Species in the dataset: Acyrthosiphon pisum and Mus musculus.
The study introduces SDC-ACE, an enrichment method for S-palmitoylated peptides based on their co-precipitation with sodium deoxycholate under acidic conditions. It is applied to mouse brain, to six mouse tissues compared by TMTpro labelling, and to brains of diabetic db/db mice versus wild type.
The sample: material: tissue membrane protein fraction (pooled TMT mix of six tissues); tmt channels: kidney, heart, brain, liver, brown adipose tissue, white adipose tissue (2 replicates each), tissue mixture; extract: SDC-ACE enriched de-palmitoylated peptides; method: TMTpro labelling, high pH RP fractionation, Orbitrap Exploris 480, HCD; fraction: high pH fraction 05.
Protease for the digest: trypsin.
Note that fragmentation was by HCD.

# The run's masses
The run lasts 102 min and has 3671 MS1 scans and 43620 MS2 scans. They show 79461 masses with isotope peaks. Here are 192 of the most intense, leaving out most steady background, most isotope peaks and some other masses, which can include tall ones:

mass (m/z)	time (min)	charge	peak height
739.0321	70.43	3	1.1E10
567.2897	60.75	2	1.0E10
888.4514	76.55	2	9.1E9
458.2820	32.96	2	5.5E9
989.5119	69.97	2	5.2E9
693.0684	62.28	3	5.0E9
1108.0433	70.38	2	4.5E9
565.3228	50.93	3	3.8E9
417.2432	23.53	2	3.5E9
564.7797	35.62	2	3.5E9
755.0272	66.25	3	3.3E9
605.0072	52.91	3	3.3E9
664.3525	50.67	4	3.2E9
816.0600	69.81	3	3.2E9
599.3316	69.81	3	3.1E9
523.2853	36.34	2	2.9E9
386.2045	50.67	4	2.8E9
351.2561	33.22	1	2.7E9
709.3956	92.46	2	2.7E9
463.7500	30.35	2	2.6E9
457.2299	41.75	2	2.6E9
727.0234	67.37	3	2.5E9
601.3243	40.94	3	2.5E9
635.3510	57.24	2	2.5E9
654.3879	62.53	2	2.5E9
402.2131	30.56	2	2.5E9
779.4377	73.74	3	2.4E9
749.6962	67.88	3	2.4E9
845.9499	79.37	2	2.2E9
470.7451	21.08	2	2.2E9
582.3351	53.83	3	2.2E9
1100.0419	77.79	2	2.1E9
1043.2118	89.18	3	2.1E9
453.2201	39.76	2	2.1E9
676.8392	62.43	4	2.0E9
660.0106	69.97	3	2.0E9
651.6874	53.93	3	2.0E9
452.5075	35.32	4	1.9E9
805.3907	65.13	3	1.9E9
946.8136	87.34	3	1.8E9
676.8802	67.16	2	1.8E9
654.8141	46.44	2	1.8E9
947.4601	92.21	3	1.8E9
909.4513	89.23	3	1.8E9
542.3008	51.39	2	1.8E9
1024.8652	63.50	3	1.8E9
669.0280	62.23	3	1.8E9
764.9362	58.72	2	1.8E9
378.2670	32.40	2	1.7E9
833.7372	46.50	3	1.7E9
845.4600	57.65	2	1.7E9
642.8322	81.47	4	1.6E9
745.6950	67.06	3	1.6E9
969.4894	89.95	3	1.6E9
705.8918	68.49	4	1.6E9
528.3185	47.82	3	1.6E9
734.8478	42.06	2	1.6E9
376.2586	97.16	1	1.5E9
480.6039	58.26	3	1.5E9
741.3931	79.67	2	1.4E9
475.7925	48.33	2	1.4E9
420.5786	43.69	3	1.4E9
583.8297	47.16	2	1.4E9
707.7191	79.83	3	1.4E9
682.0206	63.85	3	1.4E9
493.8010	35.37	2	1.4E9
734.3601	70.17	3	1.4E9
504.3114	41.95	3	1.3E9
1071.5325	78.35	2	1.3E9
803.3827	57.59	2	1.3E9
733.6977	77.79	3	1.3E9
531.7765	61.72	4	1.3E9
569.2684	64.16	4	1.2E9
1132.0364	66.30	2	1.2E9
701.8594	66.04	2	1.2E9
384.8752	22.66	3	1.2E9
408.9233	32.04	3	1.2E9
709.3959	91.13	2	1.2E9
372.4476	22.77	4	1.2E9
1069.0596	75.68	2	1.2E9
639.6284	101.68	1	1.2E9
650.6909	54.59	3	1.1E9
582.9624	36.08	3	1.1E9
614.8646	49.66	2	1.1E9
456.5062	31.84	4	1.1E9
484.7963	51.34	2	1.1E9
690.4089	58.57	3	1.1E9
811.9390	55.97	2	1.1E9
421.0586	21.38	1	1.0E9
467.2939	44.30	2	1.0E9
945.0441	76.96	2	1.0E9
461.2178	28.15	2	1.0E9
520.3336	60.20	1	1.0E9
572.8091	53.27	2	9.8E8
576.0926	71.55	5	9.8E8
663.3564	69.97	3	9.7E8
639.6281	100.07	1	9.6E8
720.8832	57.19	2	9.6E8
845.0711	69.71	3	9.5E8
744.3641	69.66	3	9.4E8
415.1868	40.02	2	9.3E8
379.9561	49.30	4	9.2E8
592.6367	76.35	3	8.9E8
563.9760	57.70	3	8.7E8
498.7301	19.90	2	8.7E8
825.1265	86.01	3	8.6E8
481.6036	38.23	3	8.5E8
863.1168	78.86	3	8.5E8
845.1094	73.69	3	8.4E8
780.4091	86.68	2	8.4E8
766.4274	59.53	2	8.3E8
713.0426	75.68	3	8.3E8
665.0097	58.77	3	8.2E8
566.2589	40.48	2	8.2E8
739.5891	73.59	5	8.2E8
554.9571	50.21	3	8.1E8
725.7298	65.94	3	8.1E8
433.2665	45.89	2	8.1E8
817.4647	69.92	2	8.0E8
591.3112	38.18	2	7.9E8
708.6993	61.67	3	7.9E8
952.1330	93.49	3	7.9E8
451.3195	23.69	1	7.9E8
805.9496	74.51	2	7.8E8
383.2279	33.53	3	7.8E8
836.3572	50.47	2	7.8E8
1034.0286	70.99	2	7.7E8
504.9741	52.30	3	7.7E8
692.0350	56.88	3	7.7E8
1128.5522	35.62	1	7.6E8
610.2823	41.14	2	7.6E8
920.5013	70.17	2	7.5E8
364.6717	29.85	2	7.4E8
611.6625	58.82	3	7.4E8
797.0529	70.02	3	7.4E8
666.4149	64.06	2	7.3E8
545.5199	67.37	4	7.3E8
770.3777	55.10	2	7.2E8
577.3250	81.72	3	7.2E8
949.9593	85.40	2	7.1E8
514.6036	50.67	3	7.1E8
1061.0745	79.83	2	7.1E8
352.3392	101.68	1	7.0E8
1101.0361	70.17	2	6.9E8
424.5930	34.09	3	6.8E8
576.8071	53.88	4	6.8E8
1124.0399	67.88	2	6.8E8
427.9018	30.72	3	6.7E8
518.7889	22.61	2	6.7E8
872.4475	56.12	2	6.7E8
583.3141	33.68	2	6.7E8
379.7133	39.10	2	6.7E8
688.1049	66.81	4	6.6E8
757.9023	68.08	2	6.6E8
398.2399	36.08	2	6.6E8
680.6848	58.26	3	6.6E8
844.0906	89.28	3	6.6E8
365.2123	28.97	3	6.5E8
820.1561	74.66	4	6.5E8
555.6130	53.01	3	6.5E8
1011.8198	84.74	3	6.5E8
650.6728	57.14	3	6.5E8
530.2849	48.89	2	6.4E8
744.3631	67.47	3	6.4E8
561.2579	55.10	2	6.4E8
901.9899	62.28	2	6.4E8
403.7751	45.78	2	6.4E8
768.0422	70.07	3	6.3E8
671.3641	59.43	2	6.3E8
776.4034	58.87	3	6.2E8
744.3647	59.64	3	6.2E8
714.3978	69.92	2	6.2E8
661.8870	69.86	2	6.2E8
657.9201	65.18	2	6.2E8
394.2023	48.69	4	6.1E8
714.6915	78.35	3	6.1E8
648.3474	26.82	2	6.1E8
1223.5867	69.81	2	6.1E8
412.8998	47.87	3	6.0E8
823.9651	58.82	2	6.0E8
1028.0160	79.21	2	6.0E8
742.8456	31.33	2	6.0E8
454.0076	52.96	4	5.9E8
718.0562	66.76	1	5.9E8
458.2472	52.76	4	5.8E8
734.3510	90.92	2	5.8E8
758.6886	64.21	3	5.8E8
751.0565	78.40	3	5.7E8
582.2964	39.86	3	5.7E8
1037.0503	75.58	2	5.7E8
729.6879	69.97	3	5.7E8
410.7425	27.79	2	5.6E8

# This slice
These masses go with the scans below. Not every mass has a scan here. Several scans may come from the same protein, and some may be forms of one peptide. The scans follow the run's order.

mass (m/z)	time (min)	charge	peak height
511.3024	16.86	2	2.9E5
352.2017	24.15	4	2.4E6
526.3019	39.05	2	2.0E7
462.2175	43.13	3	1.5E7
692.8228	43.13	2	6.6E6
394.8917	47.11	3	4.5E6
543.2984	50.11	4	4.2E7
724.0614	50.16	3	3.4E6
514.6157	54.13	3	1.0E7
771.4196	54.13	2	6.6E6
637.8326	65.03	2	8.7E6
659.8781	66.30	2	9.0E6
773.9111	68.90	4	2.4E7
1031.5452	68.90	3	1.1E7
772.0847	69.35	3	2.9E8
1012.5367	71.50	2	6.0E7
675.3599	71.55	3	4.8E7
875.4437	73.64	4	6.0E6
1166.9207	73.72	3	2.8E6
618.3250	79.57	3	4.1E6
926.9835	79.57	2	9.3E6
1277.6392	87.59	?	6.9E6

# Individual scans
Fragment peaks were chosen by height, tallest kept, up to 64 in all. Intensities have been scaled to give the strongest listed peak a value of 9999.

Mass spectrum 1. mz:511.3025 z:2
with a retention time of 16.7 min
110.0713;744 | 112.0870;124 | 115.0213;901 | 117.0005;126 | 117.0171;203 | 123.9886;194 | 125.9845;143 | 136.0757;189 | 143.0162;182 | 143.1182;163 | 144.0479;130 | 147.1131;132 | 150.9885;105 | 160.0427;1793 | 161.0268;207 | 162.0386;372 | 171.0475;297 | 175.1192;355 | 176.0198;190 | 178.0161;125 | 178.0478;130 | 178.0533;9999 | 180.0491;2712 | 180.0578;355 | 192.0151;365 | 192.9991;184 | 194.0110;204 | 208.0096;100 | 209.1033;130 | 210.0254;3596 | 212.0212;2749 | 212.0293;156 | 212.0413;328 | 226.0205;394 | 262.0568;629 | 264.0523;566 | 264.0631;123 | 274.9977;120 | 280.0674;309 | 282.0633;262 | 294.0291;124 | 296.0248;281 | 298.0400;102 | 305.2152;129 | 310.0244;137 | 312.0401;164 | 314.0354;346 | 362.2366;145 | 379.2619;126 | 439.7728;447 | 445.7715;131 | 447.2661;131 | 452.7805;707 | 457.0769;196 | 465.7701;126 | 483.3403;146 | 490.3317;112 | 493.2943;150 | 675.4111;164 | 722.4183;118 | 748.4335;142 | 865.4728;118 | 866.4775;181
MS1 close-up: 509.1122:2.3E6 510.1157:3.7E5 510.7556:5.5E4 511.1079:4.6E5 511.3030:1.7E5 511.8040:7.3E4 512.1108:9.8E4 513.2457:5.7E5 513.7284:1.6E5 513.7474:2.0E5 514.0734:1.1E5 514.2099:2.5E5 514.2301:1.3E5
Fragment ions: none
Match: unknown

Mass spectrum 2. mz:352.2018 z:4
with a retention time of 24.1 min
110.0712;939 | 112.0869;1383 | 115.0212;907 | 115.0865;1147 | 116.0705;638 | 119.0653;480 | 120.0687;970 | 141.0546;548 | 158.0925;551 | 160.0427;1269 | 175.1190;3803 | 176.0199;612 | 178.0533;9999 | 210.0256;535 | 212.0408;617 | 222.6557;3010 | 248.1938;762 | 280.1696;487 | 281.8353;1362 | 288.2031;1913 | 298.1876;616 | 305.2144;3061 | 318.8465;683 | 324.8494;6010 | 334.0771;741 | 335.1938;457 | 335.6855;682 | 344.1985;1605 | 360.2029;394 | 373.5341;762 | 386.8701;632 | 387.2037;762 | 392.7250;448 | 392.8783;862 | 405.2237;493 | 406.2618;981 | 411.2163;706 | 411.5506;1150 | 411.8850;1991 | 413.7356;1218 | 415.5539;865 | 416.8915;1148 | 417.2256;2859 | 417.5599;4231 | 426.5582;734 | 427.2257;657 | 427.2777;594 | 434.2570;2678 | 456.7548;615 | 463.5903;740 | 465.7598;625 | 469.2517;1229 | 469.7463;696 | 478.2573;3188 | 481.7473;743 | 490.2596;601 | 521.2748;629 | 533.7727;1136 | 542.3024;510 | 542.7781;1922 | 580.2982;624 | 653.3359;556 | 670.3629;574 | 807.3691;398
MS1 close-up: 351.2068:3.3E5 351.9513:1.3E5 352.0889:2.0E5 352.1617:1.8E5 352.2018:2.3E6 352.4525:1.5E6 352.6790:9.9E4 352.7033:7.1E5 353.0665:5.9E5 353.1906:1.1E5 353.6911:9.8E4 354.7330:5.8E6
Fragment ions:
* 324.8494 = y7+++
* 175.1190 = y1
* 478.2573 = y7-NH3++
* 305.2144 = tag ion
* 222.6557 = y3++
* 434.2570 = b1
* 288.2031 = y2
* 344.1985 = y5++
* 112.0869 = imm R-NH3
* 281.8353 = y6+++
* 413.7356 = y6-NH3++
* 406.2618 = a1
* 373.5341 = b6+++
* 481.7473 = b5++
* 335.6855 = y5-NH3++
* 427.2777 = y3-NH3
* 670.3629 = y5-NH3
* 158.0925 = y1-NH3
* 542.3024 = y4-NH3
* 280.1696 = y4++
* 335.1938 = y5-H2O++
* 360.2029 = b3++
Match: (+304.21)-EERQDRLR
Conf.: confident
Source protein: Mitofusin-2 (Mfn2, Q80U63)

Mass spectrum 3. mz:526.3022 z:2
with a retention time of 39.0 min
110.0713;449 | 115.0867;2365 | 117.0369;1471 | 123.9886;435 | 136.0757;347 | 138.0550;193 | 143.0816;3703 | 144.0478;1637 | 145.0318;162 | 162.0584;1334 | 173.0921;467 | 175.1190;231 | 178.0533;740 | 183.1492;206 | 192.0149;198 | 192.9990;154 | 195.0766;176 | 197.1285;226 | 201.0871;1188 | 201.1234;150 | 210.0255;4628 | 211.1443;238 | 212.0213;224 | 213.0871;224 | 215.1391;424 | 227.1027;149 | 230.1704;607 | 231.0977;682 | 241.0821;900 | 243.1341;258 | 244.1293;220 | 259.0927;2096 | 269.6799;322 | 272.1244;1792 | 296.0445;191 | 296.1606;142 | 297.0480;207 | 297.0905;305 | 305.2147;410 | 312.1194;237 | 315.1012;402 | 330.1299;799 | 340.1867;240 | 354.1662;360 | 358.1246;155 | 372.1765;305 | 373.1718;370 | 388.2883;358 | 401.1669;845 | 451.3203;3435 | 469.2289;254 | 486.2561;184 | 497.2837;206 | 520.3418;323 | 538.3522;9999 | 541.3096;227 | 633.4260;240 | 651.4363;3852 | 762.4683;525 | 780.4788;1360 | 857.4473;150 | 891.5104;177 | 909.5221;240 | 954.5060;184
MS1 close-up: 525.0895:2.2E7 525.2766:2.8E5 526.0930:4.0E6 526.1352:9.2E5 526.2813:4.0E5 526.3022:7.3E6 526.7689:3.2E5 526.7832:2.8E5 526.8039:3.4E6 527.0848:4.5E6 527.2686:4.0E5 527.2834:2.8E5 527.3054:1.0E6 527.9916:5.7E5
Fragment ions:
* 538.3522 = y2
* 651.4363 = y3
* 143.0816 = b2
* 451.3203 = y1
* 115.0867 = a2
* 259.0927 = int EE
* 272.1244 = b3
* 780.4788 = y4
* 201.0871 = int AE
* 241.0821 = int EE-H2O
* 401.1669 = b4
* 330.1299 = int AEE
* 231.0977 = int EE-CO
* 762.4683 = y4-H2O
* 173.0921 = int AE-CO
* 215.1391 = int EL-CO
* 305.2147 = tag ion
* 373.1718 = a4
* 354.1662 = int EEL-H2O
* 520.3418 = y2-H2O
* 372.1765 = int EEL
* 243.1341 = int EL
* 909.5221 = y5
* 633.4260 = y3-H2O
* 312.1194 = int AEE-H2O
* 244.1293 = a3
* 891.5104 = y5-H2O
* 201.1234 = int LS
Match: AAEELSK(+304.21)
Conf.: confident
Source protein: Programmed cell death 6-interacting protein (Pdcd6ip, Q9WU78)

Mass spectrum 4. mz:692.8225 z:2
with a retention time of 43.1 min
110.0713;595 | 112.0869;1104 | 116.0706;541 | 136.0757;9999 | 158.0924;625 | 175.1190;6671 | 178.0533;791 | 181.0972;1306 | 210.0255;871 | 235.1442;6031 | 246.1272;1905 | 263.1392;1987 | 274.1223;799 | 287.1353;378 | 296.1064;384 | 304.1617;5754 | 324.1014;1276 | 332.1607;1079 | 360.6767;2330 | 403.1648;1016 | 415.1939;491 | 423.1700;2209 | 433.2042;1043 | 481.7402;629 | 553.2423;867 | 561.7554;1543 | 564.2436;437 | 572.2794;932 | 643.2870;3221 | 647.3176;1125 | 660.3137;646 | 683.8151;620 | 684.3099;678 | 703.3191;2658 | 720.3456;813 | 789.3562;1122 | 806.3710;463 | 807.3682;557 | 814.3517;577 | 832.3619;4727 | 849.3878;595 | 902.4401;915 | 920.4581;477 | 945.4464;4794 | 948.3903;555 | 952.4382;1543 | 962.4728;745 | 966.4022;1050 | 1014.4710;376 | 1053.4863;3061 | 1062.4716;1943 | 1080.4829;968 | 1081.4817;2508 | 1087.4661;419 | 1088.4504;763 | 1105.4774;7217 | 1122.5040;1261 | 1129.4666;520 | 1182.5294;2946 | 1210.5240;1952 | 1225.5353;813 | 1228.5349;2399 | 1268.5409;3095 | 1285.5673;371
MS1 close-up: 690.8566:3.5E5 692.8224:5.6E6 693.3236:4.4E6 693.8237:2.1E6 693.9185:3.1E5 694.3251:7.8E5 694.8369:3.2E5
Fragment ions:
* 136.0757 = imm Y
* 1105.4774 = y8-NH3
* 175.1190 = y1
* 235.1442 = a2
* 304.1617 = y2
* 945.4464 = y7-NH3
* 832.3619 = y6-NH3
* 643.2870 = y9++
* 1268.5409 = y9-NH3
* 1053.4863 = a8
* 1182.5294 = a9
* 703.3191 = y5-NH3
* 1081.4817 = b8
* 360.6767 = y5++
* 423.1700 = b3
* 263.1392 = b2
* 1210.5240 = b9
* 246.1272 = int C(+57.02)L-CO
* 561.7554 = y8++
* 952.4382 = b7
* 324.1014 = int YC(+57.02)
* 1122.5040 = y8
* 112.0869 = imm R-NH3
* 433.2042 = y3
* 403.1648 = int C(+57.02)LE
* 572.2794 = y4-NH3
* 553.2423 = y8-NH3++
* 720.3456 = y5
* 274.1223 = int C(+57.02)L
* 962.4728 = y7
* 684.3099 = p-NH3++
* 481.7402 = y7++
* 158.0924 = y1-NH3
* 683.8151 = p-H2O++
* 849.3878 = y6
* 415.1939 = y3-H2O
* 296.1064 = int YC(+57.02)-CO
* 287.1353 = y2-NH3
* 1285.5673 = y9
Match: VYC(+57.02)LEMREER
Conf.: confident
Source protein: Mitofusin-2 (Mfn2, Q80U63)

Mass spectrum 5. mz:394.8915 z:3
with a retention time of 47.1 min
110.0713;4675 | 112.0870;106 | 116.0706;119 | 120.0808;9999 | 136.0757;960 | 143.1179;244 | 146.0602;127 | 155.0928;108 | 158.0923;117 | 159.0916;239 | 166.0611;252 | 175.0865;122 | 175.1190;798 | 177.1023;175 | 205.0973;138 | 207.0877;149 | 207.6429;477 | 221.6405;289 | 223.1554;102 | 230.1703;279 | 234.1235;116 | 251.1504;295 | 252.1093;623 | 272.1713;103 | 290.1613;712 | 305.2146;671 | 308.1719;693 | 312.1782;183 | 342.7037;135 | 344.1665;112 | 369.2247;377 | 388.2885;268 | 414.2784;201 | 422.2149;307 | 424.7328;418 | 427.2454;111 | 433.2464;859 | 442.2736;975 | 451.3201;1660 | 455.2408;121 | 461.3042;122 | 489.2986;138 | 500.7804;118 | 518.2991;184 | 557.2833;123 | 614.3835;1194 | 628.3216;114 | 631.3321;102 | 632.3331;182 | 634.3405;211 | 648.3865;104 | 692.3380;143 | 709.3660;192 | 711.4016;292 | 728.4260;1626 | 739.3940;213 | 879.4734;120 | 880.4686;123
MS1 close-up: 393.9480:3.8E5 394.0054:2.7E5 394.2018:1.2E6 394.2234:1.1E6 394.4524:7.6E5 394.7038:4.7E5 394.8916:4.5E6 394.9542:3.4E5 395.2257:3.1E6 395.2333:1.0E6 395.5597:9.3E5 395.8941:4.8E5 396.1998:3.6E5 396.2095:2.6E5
Fragment ions:
* 120.0808 = imm F
* 110.0713 = imm H
* 451.3201 = y1
* 728.4260 = y3
* 614.3835 = y2
* 136.0757 = imm Y
* 433.2464 = y4++
* 308.1719 = int GIH
* 305.2146 = tag ion
* 252.1093 = int HN
* 424.7328 = y4-NH3++
* 422.2149 = int GIHN
* 251.1504 = int IH
* 711.4016 = y3-NH3
* 518.2991 = y6++
* 177.1023 = a2
* 205.0973 = b2
* 455.2408 = b4
* 427.2454 = a4
* 223.1554 = int IH-CO
Match: FGIHNYK(+304.21)
Conf.: confident
Source protein: Protein kinase C epsilon type (Prkce, P16054)

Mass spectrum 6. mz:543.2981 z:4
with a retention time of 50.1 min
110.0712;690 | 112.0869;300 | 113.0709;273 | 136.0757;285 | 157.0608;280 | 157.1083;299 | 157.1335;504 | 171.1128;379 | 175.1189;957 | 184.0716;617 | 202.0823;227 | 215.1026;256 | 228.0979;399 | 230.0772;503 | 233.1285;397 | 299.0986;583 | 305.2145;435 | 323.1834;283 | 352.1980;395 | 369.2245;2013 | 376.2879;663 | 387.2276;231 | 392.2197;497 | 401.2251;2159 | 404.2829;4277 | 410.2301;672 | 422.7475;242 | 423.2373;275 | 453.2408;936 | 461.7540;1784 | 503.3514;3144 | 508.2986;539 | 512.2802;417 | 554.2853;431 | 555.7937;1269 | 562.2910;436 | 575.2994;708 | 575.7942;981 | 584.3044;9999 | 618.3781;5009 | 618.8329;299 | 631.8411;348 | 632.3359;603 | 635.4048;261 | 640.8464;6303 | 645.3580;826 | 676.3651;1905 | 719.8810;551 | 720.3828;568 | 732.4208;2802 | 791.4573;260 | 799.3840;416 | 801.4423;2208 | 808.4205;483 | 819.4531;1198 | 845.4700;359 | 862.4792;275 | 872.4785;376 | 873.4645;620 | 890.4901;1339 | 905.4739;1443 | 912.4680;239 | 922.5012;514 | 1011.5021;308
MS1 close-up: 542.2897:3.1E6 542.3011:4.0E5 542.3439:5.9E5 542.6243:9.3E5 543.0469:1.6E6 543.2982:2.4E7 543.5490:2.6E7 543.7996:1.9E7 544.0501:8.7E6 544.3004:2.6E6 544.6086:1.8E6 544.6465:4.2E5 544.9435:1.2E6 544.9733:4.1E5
Fragment ions:
* 584.3044 = y10++
* 640.8464 = y11++
* 618.3781 = b3
* 404.2829 = b1
* 503.3514 = b2
* 732.4208 = b4
* 801.4423 = b5-H2O
* 369.2245 = y3
* 676.3651 = y12++
* 461.7540 = y7++
* 905.4739 = y7-NH3
* 890.4901 = b6
* 555.7937 = y9++
* 819.4531 = b5
* 575.7942 = y10-NH3++
* 175.1189 = y1
* 453.2408 = y7-NH3++
* 645.3580 = y5-NH3
* 575.2994 = y10-H2O++
* 110.0712 = imm H
* 376.2879 = a1
* 873.4645 = b6-NH3
* 184.0716 = int NS-H2O
* 632.3359 = y11-NH3++
* 720.3828 = y13++ isotope
* 719.8810 = y13++
* 508.2986 = y4-NH3
* 922.5012 = y7
* 230.0772 = int DN
* 808.4205 = y6-NH3
* 305.2145 = tag ion
* 554.2853 = int PYHR
* 512.2802 = y8++
* 352.1980 = y3-NH3
* 171.1128 = int LG
* 872.4785 = b6-H2O
* 631.8411 = y11-H2O++
* 112.0869 = imm R-NH3
* 157.1083 = y1-H2O
* 136.0757 = imm Y
* 323.1834 = y5-NH3++
* 791.4573 = a5
* 215.1026 = int VD
* 202.0823 = int NS
Match: (+304.21)-VVDNSALGSTPYHRPPR
Conf.: confident
Source protein: Large ribosomal subunit protein uL14m (Mrpl14, Q9D1I6)

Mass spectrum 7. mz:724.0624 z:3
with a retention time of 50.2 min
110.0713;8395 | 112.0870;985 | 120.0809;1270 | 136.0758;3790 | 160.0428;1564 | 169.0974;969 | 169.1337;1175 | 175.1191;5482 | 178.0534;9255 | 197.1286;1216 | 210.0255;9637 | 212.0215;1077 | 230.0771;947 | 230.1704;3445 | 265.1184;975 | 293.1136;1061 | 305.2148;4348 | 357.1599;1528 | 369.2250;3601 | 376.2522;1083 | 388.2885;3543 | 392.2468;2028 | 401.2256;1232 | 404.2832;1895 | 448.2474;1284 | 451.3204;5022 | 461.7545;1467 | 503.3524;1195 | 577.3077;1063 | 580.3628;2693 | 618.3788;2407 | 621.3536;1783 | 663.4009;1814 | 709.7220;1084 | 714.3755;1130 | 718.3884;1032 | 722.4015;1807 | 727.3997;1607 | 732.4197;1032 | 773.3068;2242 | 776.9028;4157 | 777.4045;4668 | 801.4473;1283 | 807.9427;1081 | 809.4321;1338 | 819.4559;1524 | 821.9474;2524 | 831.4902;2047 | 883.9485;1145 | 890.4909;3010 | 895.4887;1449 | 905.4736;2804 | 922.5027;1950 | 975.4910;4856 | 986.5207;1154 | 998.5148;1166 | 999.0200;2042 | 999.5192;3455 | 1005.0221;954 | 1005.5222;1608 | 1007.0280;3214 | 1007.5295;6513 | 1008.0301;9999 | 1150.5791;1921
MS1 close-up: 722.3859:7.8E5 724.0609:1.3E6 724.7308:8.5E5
Same neutral mass as scan 6, at another charge and at about the same time. Shared peaks include that scan's b3, b4, b5, b6, y1, y3, y7 and y7++.
Fragment ions:
* 110.0713 = imm H
* 175.1191 = y1
* 777.4045 = y14++ isotope
* 305.2148 = tag ion
* 776.9028 = y14++
* 136.0758 = imm Y
* 369.2250 = y3
* 890.4909 = b6
* 905.4736 = y7-NH3
* 618.3788 = b3
* 922.5027 = y7
* 1150.5791 = y10-NH3
* 404.2832 = b1
* 819.4559 = b5
* 461.7545 = y7++
* 801.4473 = b5-H2O
* 503.3524 = b2
* 883.9485 = y16++
* 718.3884 = p-NH3+++
* 732.4197 = b4
* 112.0870 = imm R-NH3
Match: (+304.21)-VVDNSALGSTPYHRPPR
Conf.: confident
Source protein: Large ribosomal subunit protein uL14m (Mrpl14, Q9D1I6)

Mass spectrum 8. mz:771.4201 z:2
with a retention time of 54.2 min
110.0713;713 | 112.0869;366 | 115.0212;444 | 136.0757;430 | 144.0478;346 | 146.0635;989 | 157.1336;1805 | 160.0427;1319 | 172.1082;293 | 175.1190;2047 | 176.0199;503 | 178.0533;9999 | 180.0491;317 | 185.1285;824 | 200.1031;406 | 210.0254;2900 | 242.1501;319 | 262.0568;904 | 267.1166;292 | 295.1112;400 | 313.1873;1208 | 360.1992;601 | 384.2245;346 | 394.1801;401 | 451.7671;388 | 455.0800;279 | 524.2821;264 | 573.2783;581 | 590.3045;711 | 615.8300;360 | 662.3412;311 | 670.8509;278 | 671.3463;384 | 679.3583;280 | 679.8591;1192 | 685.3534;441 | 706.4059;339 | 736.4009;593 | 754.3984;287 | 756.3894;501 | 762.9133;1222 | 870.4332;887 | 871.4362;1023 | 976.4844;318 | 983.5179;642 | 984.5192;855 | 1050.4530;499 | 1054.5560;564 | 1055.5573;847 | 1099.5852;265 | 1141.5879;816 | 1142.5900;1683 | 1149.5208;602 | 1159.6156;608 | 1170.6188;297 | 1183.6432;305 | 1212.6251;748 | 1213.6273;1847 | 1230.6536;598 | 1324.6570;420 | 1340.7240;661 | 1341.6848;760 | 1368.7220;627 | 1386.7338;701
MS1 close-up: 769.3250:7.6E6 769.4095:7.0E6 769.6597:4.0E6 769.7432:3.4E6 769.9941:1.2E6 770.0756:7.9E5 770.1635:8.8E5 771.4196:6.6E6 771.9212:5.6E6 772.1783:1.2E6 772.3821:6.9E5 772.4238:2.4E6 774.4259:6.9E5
Fragment ions:
* 175.1190 = y1
* 157.1336 = a2
* 313.1873 = b3
* 870.4332 = y7-NH3
* 185.1285 = b2
* 1141.5879 = y10-NH3
* 1212.6251 = y11-NH3
* 983.5179 = y8-NH3
* 360.1992 = y3
* 1054.5560 = y9-NH3
* 756.3894 = y6-NH3
* 685.3534 = y5-NH3
* 671.3463 = y12-NH3++ isotope
* 112.0869 = imm R-NH3
* 384.2245 = b4
* 679.3583 = y12++
* 670.8509 = y12-NH3++
* 524.2821 = b6-H2O
Match: ALQASALNAWRGQR
Conf.: probable
Source protein: Fructose-bisphosphate aldolase C (Aldoc, P05063)

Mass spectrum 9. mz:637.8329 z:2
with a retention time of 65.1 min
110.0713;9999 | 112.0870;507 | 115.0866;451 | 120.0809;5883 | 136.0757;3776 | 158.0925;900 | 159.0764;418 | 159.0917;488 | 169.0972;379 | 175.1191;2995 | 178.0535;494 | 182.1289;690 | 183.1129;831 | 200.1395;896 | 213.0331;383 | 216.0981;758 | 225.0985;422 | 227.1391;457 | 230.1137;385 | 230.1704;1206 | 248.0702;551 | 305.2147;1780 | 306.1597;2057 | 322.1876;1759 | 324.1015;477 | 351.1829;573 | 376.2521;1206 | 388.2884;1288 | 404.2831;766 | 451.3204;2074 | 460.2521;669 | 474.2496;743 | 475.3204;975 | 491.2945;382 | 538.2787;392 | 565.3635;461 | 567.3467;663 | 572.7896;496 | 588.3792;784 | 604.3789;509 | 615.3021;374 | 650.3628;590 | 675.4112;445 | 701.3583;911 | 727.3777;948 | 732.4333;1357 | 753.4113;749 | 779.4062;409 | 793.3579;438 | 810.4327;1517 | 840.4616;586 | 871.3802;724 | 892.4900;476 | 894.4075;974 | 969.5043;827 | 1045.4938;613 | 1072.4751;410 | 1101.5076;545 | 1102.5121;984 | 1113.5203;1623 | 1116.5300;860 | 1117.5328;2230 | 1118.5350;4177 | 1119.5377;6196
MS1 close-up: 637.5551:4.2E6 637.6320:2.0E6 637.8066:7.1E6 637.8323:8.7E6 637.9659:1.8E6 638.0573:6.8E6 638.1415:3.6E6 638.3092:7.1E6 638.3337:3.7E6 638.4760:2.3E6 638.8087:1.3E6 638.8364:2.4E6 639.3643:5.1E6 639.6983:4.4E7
Fragment ions:
* 136.0757 = imm Y
* 175.1191 = y1
* 306.1597 = y2
* 305.2147 = tag ion
* 727.3777 = b3
* 158.0925 = y1-NH3
* 969.5043 = b5
* 404.2831 = b1
* 871.3802 = y6
* 567.3467 = b2
* 840.4616 = b4
* 112.0870 = imm R-NH3
Match: (+304.21)-VYC(+57.02)LEMR
Conf.: confident
Source protein: Mitofusin-2 (Mfn2, Q80U63)

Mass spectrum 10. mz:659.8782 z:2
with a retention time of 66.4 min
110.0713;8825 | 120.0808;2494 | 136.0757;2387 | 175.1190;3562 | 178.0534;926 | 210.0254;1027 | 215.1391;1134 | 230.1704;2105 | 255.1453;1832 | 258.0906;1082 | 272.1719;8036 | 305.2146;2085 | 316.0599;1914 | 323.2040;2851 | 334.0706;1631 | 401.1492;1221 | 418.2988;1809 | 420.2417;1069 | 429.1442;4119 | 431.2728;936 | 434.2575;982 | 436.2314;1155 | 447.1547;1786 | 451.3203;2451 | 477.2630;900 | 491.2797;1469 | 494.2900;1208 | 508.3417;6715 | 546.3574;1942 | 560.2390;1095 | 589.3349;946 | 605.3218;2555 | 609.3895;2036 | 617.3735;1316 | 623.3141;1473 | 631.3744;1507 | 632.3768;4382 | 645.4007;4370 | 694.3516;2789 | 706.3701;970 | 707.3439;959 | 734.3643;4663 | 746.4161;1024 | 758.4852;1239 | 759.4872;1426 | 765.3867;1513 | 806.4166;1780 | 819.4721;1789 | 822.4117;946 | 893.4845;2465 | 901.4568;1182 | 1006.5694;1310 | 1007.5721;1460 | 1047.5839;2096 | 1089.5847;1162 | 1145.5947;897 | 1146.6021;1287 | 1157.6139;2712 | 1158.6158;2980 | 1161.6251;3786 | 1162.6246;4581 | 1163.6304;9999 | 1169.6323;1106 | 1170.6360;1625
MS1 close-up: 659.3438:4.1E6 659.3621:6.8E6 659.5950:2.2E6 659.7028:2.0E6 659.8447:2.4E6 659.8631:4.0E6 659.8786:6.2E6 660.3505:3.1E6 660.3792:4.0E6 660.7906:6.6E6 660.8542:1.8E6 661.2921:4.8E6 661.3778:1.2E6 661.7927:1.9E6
Fragment ions:
* 272.1719 = y2
* 175.1190 = y1
* 1047.5839 = b6
* 305.2146 = tag ion
* 546.3574 = b2
* 255.1453 = y2-NH3
* 418.2988 = b1
* 819.4721 = b4
* 901.4568 = y7
Match: (+304.21)-LQIC(+57.02)VEPR
Conf.: probable
Source protein: Mucosa-associated lymphoid tissue lymphoma translocation protein 1 homolog (Malt1, Q2TBA3)

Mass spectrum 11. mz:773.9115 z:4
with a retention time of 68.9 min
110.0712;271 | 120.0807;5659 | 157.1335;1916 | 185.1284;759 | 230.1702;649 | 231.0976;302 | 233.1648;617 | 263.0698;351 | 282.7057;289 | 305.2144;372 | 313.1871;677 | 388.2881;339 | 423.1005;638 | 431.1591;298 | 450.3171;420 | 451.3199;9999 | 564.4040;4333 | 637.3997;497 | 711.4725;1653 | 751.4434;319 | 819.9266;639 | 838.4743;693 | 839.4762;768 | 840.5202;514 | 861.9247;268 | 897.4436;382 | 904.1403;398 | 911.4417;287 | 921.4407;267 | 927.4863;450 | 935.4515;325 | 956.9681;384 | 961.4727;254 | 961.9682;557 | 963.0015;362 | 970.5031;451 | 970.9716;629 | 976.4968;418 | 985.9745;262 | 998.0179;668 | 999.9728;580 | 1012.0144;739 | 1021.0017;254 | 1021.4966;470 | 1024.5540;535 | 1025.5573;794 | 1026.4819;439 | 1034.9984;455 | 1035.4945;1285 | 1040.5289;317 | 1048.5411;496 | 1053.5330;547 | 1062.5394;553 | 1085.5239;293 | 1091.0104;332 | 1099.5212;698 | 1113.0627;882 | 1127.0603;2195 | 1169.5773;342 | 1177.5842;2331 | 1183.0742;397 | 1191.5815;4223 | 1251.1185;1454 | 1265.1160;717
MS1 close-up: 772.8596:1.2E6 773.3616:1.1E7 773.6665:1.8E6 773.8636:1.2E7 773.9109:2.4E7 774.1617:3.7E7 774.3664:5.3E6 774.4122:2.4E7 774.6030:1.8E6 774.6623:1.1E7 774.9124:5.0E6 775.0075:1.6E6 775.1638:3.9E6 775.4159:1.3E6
Fragment ions:
* 451.3199 = y1
* 120.0807 = imm F
* 564.4040 = y2
* 1191.5815 = b23++
* 1127.0603 = b22++
* 157.1335 = a2
* 711.4725 = y3
* 185.1284 = b2
* 1012.0144 = b20++
* 1265.1160 = b24++
* 313.1871 = b3
* 819.9266 = b15++
* 1062.5394 = b21++
* 1053.5330 = b21-H2O++
* 840.5202 = y4
* 927.4863 = y14++
* 976.4968 = b19++
* 1183.0742 = b23-NH3++
* 305.2144 = tag ion
* 231.0976 = int TE
* 282.7057 = y2++
Match: ALQASALNAWRGQRDNAGAATEEFIK(+304.21)
Conf.: probable
Source protein: Fructose-bisphosphate aldolase C (Aldoc, P05063)

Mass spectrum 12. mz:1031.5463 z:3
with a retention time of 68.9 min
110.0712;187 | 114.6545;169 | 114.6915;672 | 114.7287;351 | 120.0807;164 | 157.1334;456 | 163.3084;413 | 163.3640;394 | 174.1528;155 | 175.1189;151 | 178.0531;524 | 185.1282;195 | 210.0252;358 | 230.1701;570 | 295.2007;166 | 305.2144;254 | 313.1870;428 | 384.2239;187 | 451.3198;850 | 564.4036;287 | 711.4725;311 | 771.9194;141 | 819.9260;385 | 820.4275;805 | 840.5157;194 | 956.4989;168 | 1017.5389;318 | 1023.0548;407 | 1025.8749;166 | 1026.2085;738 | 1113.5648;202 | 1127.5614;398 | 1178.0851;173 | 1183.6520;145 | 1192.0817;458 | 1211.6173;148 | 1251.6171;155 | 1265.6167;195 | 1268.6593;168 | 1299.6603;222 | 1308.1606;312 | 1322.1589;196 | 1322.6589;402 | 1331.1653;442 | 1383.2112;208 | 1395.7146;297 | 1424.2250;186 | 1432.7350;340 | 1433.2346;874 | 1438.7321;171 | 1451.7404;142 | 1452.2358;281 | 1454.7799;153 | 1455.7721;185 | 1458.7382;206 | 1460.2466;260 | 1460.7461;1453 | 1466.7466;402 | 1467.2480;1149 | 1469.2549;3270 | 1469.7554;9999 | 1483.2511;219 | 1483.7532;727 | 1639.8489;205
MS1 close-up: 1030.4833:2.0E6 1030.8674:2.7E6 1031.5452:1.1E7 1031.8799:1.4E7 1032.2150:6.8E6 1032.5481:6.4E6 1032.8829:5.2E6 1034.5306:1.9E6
The same neutral mass as scan 11, at another charge and at about the same time. Shared peaks include that scan's b2, b3, b15++, y1, y2, y3 and y4.
Fragment ions:
* 451.3198 = y1
* 157.1334 = a2
* 313.1870 = b3
* 819.9260 = b15++
* 711.4725 = y3
* 564.4036 = y2
* 305.2144 = tag ion
* 185.1282 = b2
* 840.5157 = y4
* 384.2239 = b4
* 1455.7721 = y11 isotope
* 1025.8749 = p-NH3+++
* 120.0807 = imm F
* 1454.7799 = y11
Match: ALQASALNAWRGQRDNAGAATEEFIK(+304.21)
Conf.: probable
Source protein: Fructose-bisphosphate aldolase C (Aldoc, P05063)

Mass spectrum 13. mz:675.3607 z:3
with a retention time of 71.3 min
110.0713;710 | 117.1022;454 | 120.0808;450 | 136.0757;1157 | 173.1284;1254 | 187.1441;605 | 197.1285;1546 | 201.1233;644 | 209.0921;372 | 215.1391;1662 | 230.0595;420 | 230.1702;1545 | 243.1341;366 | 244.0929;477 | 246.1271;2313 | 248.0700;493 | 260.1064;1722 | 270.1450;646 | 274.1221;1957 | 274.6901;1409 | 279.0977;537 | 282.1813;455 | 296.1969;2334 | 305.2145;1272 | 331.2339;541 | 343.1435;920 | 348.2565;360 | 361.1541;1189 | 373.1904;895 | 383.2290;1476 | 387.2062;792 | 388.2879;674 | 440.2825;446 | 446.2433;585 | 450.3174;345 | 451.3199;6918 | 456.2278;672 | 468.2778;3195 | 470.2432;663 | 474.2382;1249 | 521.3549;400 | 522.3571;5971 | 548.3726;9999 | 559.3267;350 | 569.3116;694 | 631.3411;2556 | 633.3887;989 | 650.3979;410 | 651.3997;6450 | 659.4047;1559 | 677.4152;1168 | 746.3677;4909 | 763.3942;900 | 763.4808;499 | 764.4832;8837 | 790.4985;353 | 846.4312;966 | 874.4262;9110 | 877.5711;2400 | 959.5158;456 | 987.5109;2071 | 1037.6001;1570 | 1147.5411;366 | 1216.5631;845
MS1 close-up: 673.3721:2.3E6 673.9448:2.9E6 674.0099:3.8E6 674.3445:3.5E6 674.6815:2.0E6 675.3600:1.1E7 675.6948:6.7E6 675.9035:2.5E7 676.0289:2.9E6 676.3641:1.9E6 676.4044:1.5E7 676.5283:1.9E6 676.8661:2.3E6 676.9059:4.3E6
Fragment ions:
* 548.3726 = y2
* 874.4262 = b4
* 451.3199 = y1
* 746.3677 = b3
* 468.2778 = b1
* 631.3411 = b2
* 246.1271 = int IC(+57.02)-CO
* 987.5109 = b5
* 274.1221 = int IC(+57.02)
* 215.1391 = int IE-CO
* 659.4047 = y3-H2O
* 274.6901 = y2++
* 305.2145 = tag ion
* 173.1284 = int SI-CO
* 474.2382 = int IC(+57.02)SI
* 361.1541 = int IC(+57.02)S
* 677.4152 = y3
* 136.0757 = imm Y
* 846.4312 = a4
* 343.1435 = int IC(+57.02)S-H2O
* 1216.5631 = b7-H2O
* 201.1233 = int SI
* 279.0977 = int YD
* 248.0700 = int C(+57.02)S
* 244.0929 = int DQ
* 959.5158 = a5
* 440.2825 = a1
* 230.0595 = int C(+57.02)S-H2O
* 1147.5411 = b6
* 243.1341 = int IE
* 790.4985 = y4
Match: (+304.21)-YYDQIC(+57.02)SIEPK(+304.21)
Conf.: confident
Source protein: Programmed cell death 6-interacting protein (Pdcd6ip, Q9WU78)

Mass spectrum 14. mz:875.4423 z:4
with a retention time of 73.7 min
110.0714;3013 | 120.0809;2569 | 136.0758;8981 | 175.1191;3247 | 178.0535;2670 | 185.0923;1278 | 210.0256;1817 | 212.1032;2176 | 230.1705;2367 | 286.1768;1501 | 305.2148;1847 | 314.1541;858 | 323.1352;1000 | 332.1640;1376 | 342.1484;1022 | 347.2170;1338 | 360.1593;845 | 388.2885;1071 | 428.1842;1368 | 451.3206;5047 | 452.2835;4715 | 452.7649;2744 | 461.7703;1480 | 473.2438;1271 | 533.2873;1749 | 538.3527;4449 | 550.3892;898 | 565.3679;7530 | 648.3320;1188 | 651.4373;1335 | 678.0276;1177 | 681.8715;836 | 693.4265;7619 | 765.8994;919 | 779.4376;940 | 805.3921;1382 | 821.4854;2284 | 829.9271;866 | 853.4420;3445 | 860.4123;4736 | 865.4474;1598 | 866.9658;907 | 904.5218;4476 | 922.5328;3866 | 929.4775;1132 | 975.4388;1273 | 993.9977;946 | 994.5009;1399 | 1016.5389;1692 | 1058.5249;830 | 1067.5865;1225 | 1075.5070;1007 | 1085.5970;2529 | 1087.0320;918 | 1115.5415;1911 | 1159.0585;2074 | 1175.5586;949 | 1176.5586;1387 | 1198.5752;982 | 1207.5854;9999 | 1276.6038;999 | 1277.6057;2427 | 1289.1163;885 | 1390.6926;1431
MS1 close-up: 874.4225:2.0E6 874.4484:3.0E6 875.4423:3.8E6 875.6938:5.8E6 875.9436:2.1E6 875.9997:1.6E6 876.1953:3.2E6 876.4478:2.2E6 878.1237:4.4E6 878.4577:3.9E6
Compared with scan 3, this peptide measures about 2447.15 Da heavier. Recurring here: that scan's y1, y2 and y3.
Fragment ions:
* 1207.5854 = y19++
* 136.0758 = imm Y
* 693.4265 = b3
* 565.3679 = b2
* 451.3206 = y1
* 452.2835 = b1
* 904.5218 = b5-H2O
* 538.3527 = y2
* 922.5328 = b5
* 120.0809 = imm F
* 1085.5970 = b6
* 821.4854 = b4
* 1159.0585 = y18++
* 1115.5415 = y17++
* 305.2148 = tag ion
* 865.4474 = y12++
* 994.5009 = y14++ isotope
* 805.3921 = y19+++
* 651.4373 = y3
* 185.0923 = int PS
* 1067.5865 = b6-H2O
* 929.4775 = y13++
* 1198.5752 = y19-H2O++
* 993.9977 = y14++
* 765.8994 = y10++
* 1087.0320 = y16++
* 1289.1163 = y20++
* 829.9271 = y11++
* 1058.5249 = y15++
Match: (+304.21)-FIQQTYPSGGEEQAQYC(+57.02)RAAEELSK(+304.21)
Conf.: confident
Source protein: Programmed cell death 6-interacting protein (Pdcd6ip, Q9WU78)

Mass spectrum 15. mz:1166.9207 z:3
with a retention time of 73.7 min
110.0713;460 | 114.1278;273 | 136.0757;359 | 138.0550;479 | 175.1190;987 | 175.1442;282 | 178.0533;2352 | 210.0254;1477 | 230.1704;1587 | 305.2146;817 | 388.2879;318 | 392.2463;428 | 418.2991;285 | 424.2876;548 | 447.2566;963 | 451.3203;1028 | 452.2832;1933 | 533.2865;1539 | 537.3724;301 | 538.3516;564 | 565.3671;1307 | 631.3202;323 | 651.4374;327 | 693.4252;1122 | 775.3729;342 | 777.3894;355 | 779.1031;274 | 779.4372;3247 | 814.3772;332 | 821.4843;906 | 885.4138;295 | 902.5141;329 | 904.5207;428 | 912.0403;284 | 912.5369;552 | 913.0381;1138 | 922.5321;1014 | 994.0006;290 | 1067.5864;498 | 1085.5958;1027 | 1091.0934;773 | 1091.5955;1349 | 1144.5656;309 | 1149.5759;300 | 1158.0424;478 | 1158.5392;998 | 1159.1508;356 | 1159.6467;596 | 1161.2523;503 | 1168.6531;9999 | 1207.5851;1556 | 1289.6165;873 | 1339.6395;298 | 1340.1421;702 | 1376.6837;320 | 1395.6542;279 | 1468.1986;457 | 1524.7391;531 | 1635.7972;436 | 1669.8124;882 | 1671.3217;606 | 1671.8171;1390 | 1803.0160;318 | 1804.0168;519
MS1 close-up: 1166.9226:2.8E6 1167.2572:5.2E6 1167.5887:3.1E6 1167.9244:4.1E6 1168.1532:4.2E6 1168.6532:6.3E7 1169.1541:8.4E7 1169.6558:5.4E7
The same neutral mass as scan 14, at another charge and at about the same time. Shared peaks include scan 14's b4, b5, b6, y1, y2, y3, y14++ and y19++.
Fragment ions:
* 452.2832 = b1
* 1207.5851 = y19++
* 565.3671 = b2
* 693.4252 = b3
* 451.3203 = y1
* 1085.5958 = b6
* 922.5321 = b5
* 821.4843 = b4
* 305.2146 = tag ion
* 1340.1421 = y21++ isotope
* 538.3516 = y2
* 424.2876 = a1
* 1161.2523 = p-NH3+++
* 1067.5864 = b6-H2O
* 904.5207 = b5-H2O
* 136.0757 = imm Y
* 651.4374 = y3
* 537.3724 = a2
* 1339.6395 = y21++
* 994.0006 = y14++
Match: (+304.21)-FIQQTYPSGGEEQAQYC(+57.02)RAAEELSK(+304.21)
Conf.: probable
Source protein: Programmed cell death 6-interacting protein (Pdcd6ip, Q9WU78)

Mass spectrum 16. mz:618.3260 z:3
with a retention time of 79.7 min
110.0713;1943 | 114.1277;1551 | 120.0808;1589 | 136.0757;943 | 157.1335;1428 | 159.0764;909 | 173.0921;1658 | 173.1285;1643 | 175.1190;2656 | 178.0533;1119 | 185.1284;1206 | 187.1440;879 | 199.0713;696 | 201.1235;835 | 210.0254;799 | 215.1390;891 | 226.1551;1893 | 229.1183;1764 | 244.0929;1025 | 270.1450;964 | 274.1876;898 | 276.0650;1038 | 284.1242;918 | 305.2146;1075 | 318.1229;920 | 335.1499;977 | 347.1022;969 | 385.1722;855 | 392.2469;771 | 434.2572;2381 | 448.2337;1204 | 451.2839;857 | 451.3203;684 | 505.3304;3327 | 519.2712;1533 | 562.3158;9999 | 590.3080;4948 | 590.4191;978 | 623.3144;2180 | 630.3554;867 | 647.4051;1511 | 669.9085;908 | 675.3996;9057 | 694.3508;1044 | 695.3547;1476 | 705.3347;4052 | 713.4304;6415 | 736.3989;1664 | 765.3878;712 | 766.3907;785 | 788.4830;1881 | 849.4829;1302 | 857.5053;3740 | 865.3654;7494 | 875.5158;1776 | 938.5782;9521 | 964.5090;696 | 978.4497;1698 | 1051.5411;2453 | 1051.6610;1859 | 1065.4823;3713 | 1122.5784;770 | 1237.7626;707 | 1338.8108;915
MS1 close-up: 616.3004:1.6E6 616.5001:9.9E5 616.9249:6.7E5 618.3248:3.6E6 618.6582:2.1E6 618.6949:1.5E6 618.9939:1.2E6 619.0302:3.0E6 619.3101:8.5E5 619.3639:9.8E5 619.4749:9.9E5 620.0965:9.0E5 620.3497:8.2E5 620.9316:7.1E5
Fragment ions:
* 562.3158 = b2
* 675.3996 = b3
* 865.3654 = y7
* 590.3080 = y5
* 705.3347 = y6
* 857.5053 = b5-H2O
* 1065.4823 = y9
* 175.1190 = y1
* 434.2572 = b1
* 788.4830 = b4
* 875.5158 = b5
* 978.4497 = y8
* 173.1285 = int LS-CO
* 519.2712 = y4
* 647.4051 = a3
* 157.1335 = int AL-CO
* 185.1284 = int AL
* 448.2337 = y3
* 305.2146 = tag ion
* 276.0650 = int C(+57.02)D
* 335.1499 = y2
* 347.1022 = int C(+57.02)DA
* 318.1229 = y2-NH3
* 201.1235 = int LS
Match: (+304.21)-EQLLSIC(+57.02)DAALC(+57.02)R
Conf.: confident
Source protein: Single-strand selective monofunctional uracil DNA glycosylase (Smug1, Q6P5C5)

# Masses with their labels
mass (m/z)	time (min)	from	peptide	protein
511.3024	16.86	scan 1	not assigned	-
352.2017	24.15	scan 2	(+304.21)-EERQDRLR	Mfn2
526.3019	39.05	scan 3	AAEELSK(+304.21)	Pdcd6ip
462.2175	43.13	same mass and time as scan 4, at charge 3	VYC(+57.02)LEMREER	Mfn2
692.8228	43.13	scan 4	VYC(+57.02)LEMREER	Mfn2
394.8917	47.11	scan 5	FGIHNYK(+304.21)	Prkce
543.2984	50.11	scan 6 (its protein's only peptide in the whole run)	(+304.21)-VVDNSALGSTPYHRPPR	Mrpl14 (rests on one peptide)
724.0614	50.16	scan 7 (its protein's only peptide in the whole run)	(+304.21)-VVDNSALGSTPYHRPPR	Mrpl14 (rests on one peptide)
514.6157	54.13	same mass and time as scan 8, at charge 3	ALQASALNAWRGQR	Aldoc
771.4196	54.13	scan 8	ALQASALNAWRGQR	Aldoc
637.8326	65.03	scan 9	(+304.21)-VYC(+57.02)LEMR	Mfn2
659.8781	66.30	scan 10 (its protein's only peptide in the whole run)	(+304.21)-LQIC(+57.02)VEPR	Malt1 (rests on one peptide)
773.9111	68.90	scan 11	ALQASALNAWRGQRDNAGAATEEFIK(+304.21)	Aldoc
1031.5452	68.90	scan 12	ALQASALNAWRGQRDNAGAATEEFIK(+304.21)	Aldoc
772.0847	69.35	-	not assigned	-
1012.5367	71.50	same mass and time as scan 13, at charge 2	(+304.21)-YYDQIC(+57.02)SIEPK(+304.21)	Pdcd6ip
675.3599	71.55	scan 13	(+304.21)-YYDQIC(+57.02)SIEPK(+304.21)	Pdcd6ip
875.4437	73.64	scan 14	(+304.21)-FIQQTYPSGGEEQAQYC(+57.02)RAAEELSK(+304.21)	Pdcd6ip
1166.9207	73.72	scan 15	(+304.21)-FIQQTYPSGGEEQAQYC(+57.02)RAAEELSK(+304.21)	Pdcd6ip
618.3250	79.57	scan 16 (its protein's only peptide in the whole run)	(+304.21)-EQLLSIC(+57.02)DAALC(+57.02)R	Smug1 (rests on one peptide)
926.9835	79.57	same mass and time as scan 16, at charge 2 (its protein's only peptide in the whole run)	(+304.21)-EQLLSIC(+57.02)DAALC(+57.02)R	Smug1 (rests on one peptide)
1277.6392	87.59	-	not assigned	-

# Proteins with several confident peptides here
- Scans 2, 4 and 9: 3 peptides of Mitofusin-2 (Mfn2, Q80U63). These scans cover residues 388-402 of its 757 residues.
- Scans 3, 13, 14 and 15: 3 peptides of Programmed cell death 6-interacting protein (Pdcd6ip, Q9WU78). These scans cover residues 24-48 and 71-81 of its 869 residues.
- Scans 8, 11 and 12: 2 peptides of Fructose-bisphosphate aldolase C (Aldoc, P05063). These scans cover residues 305-330 of its 363 residues.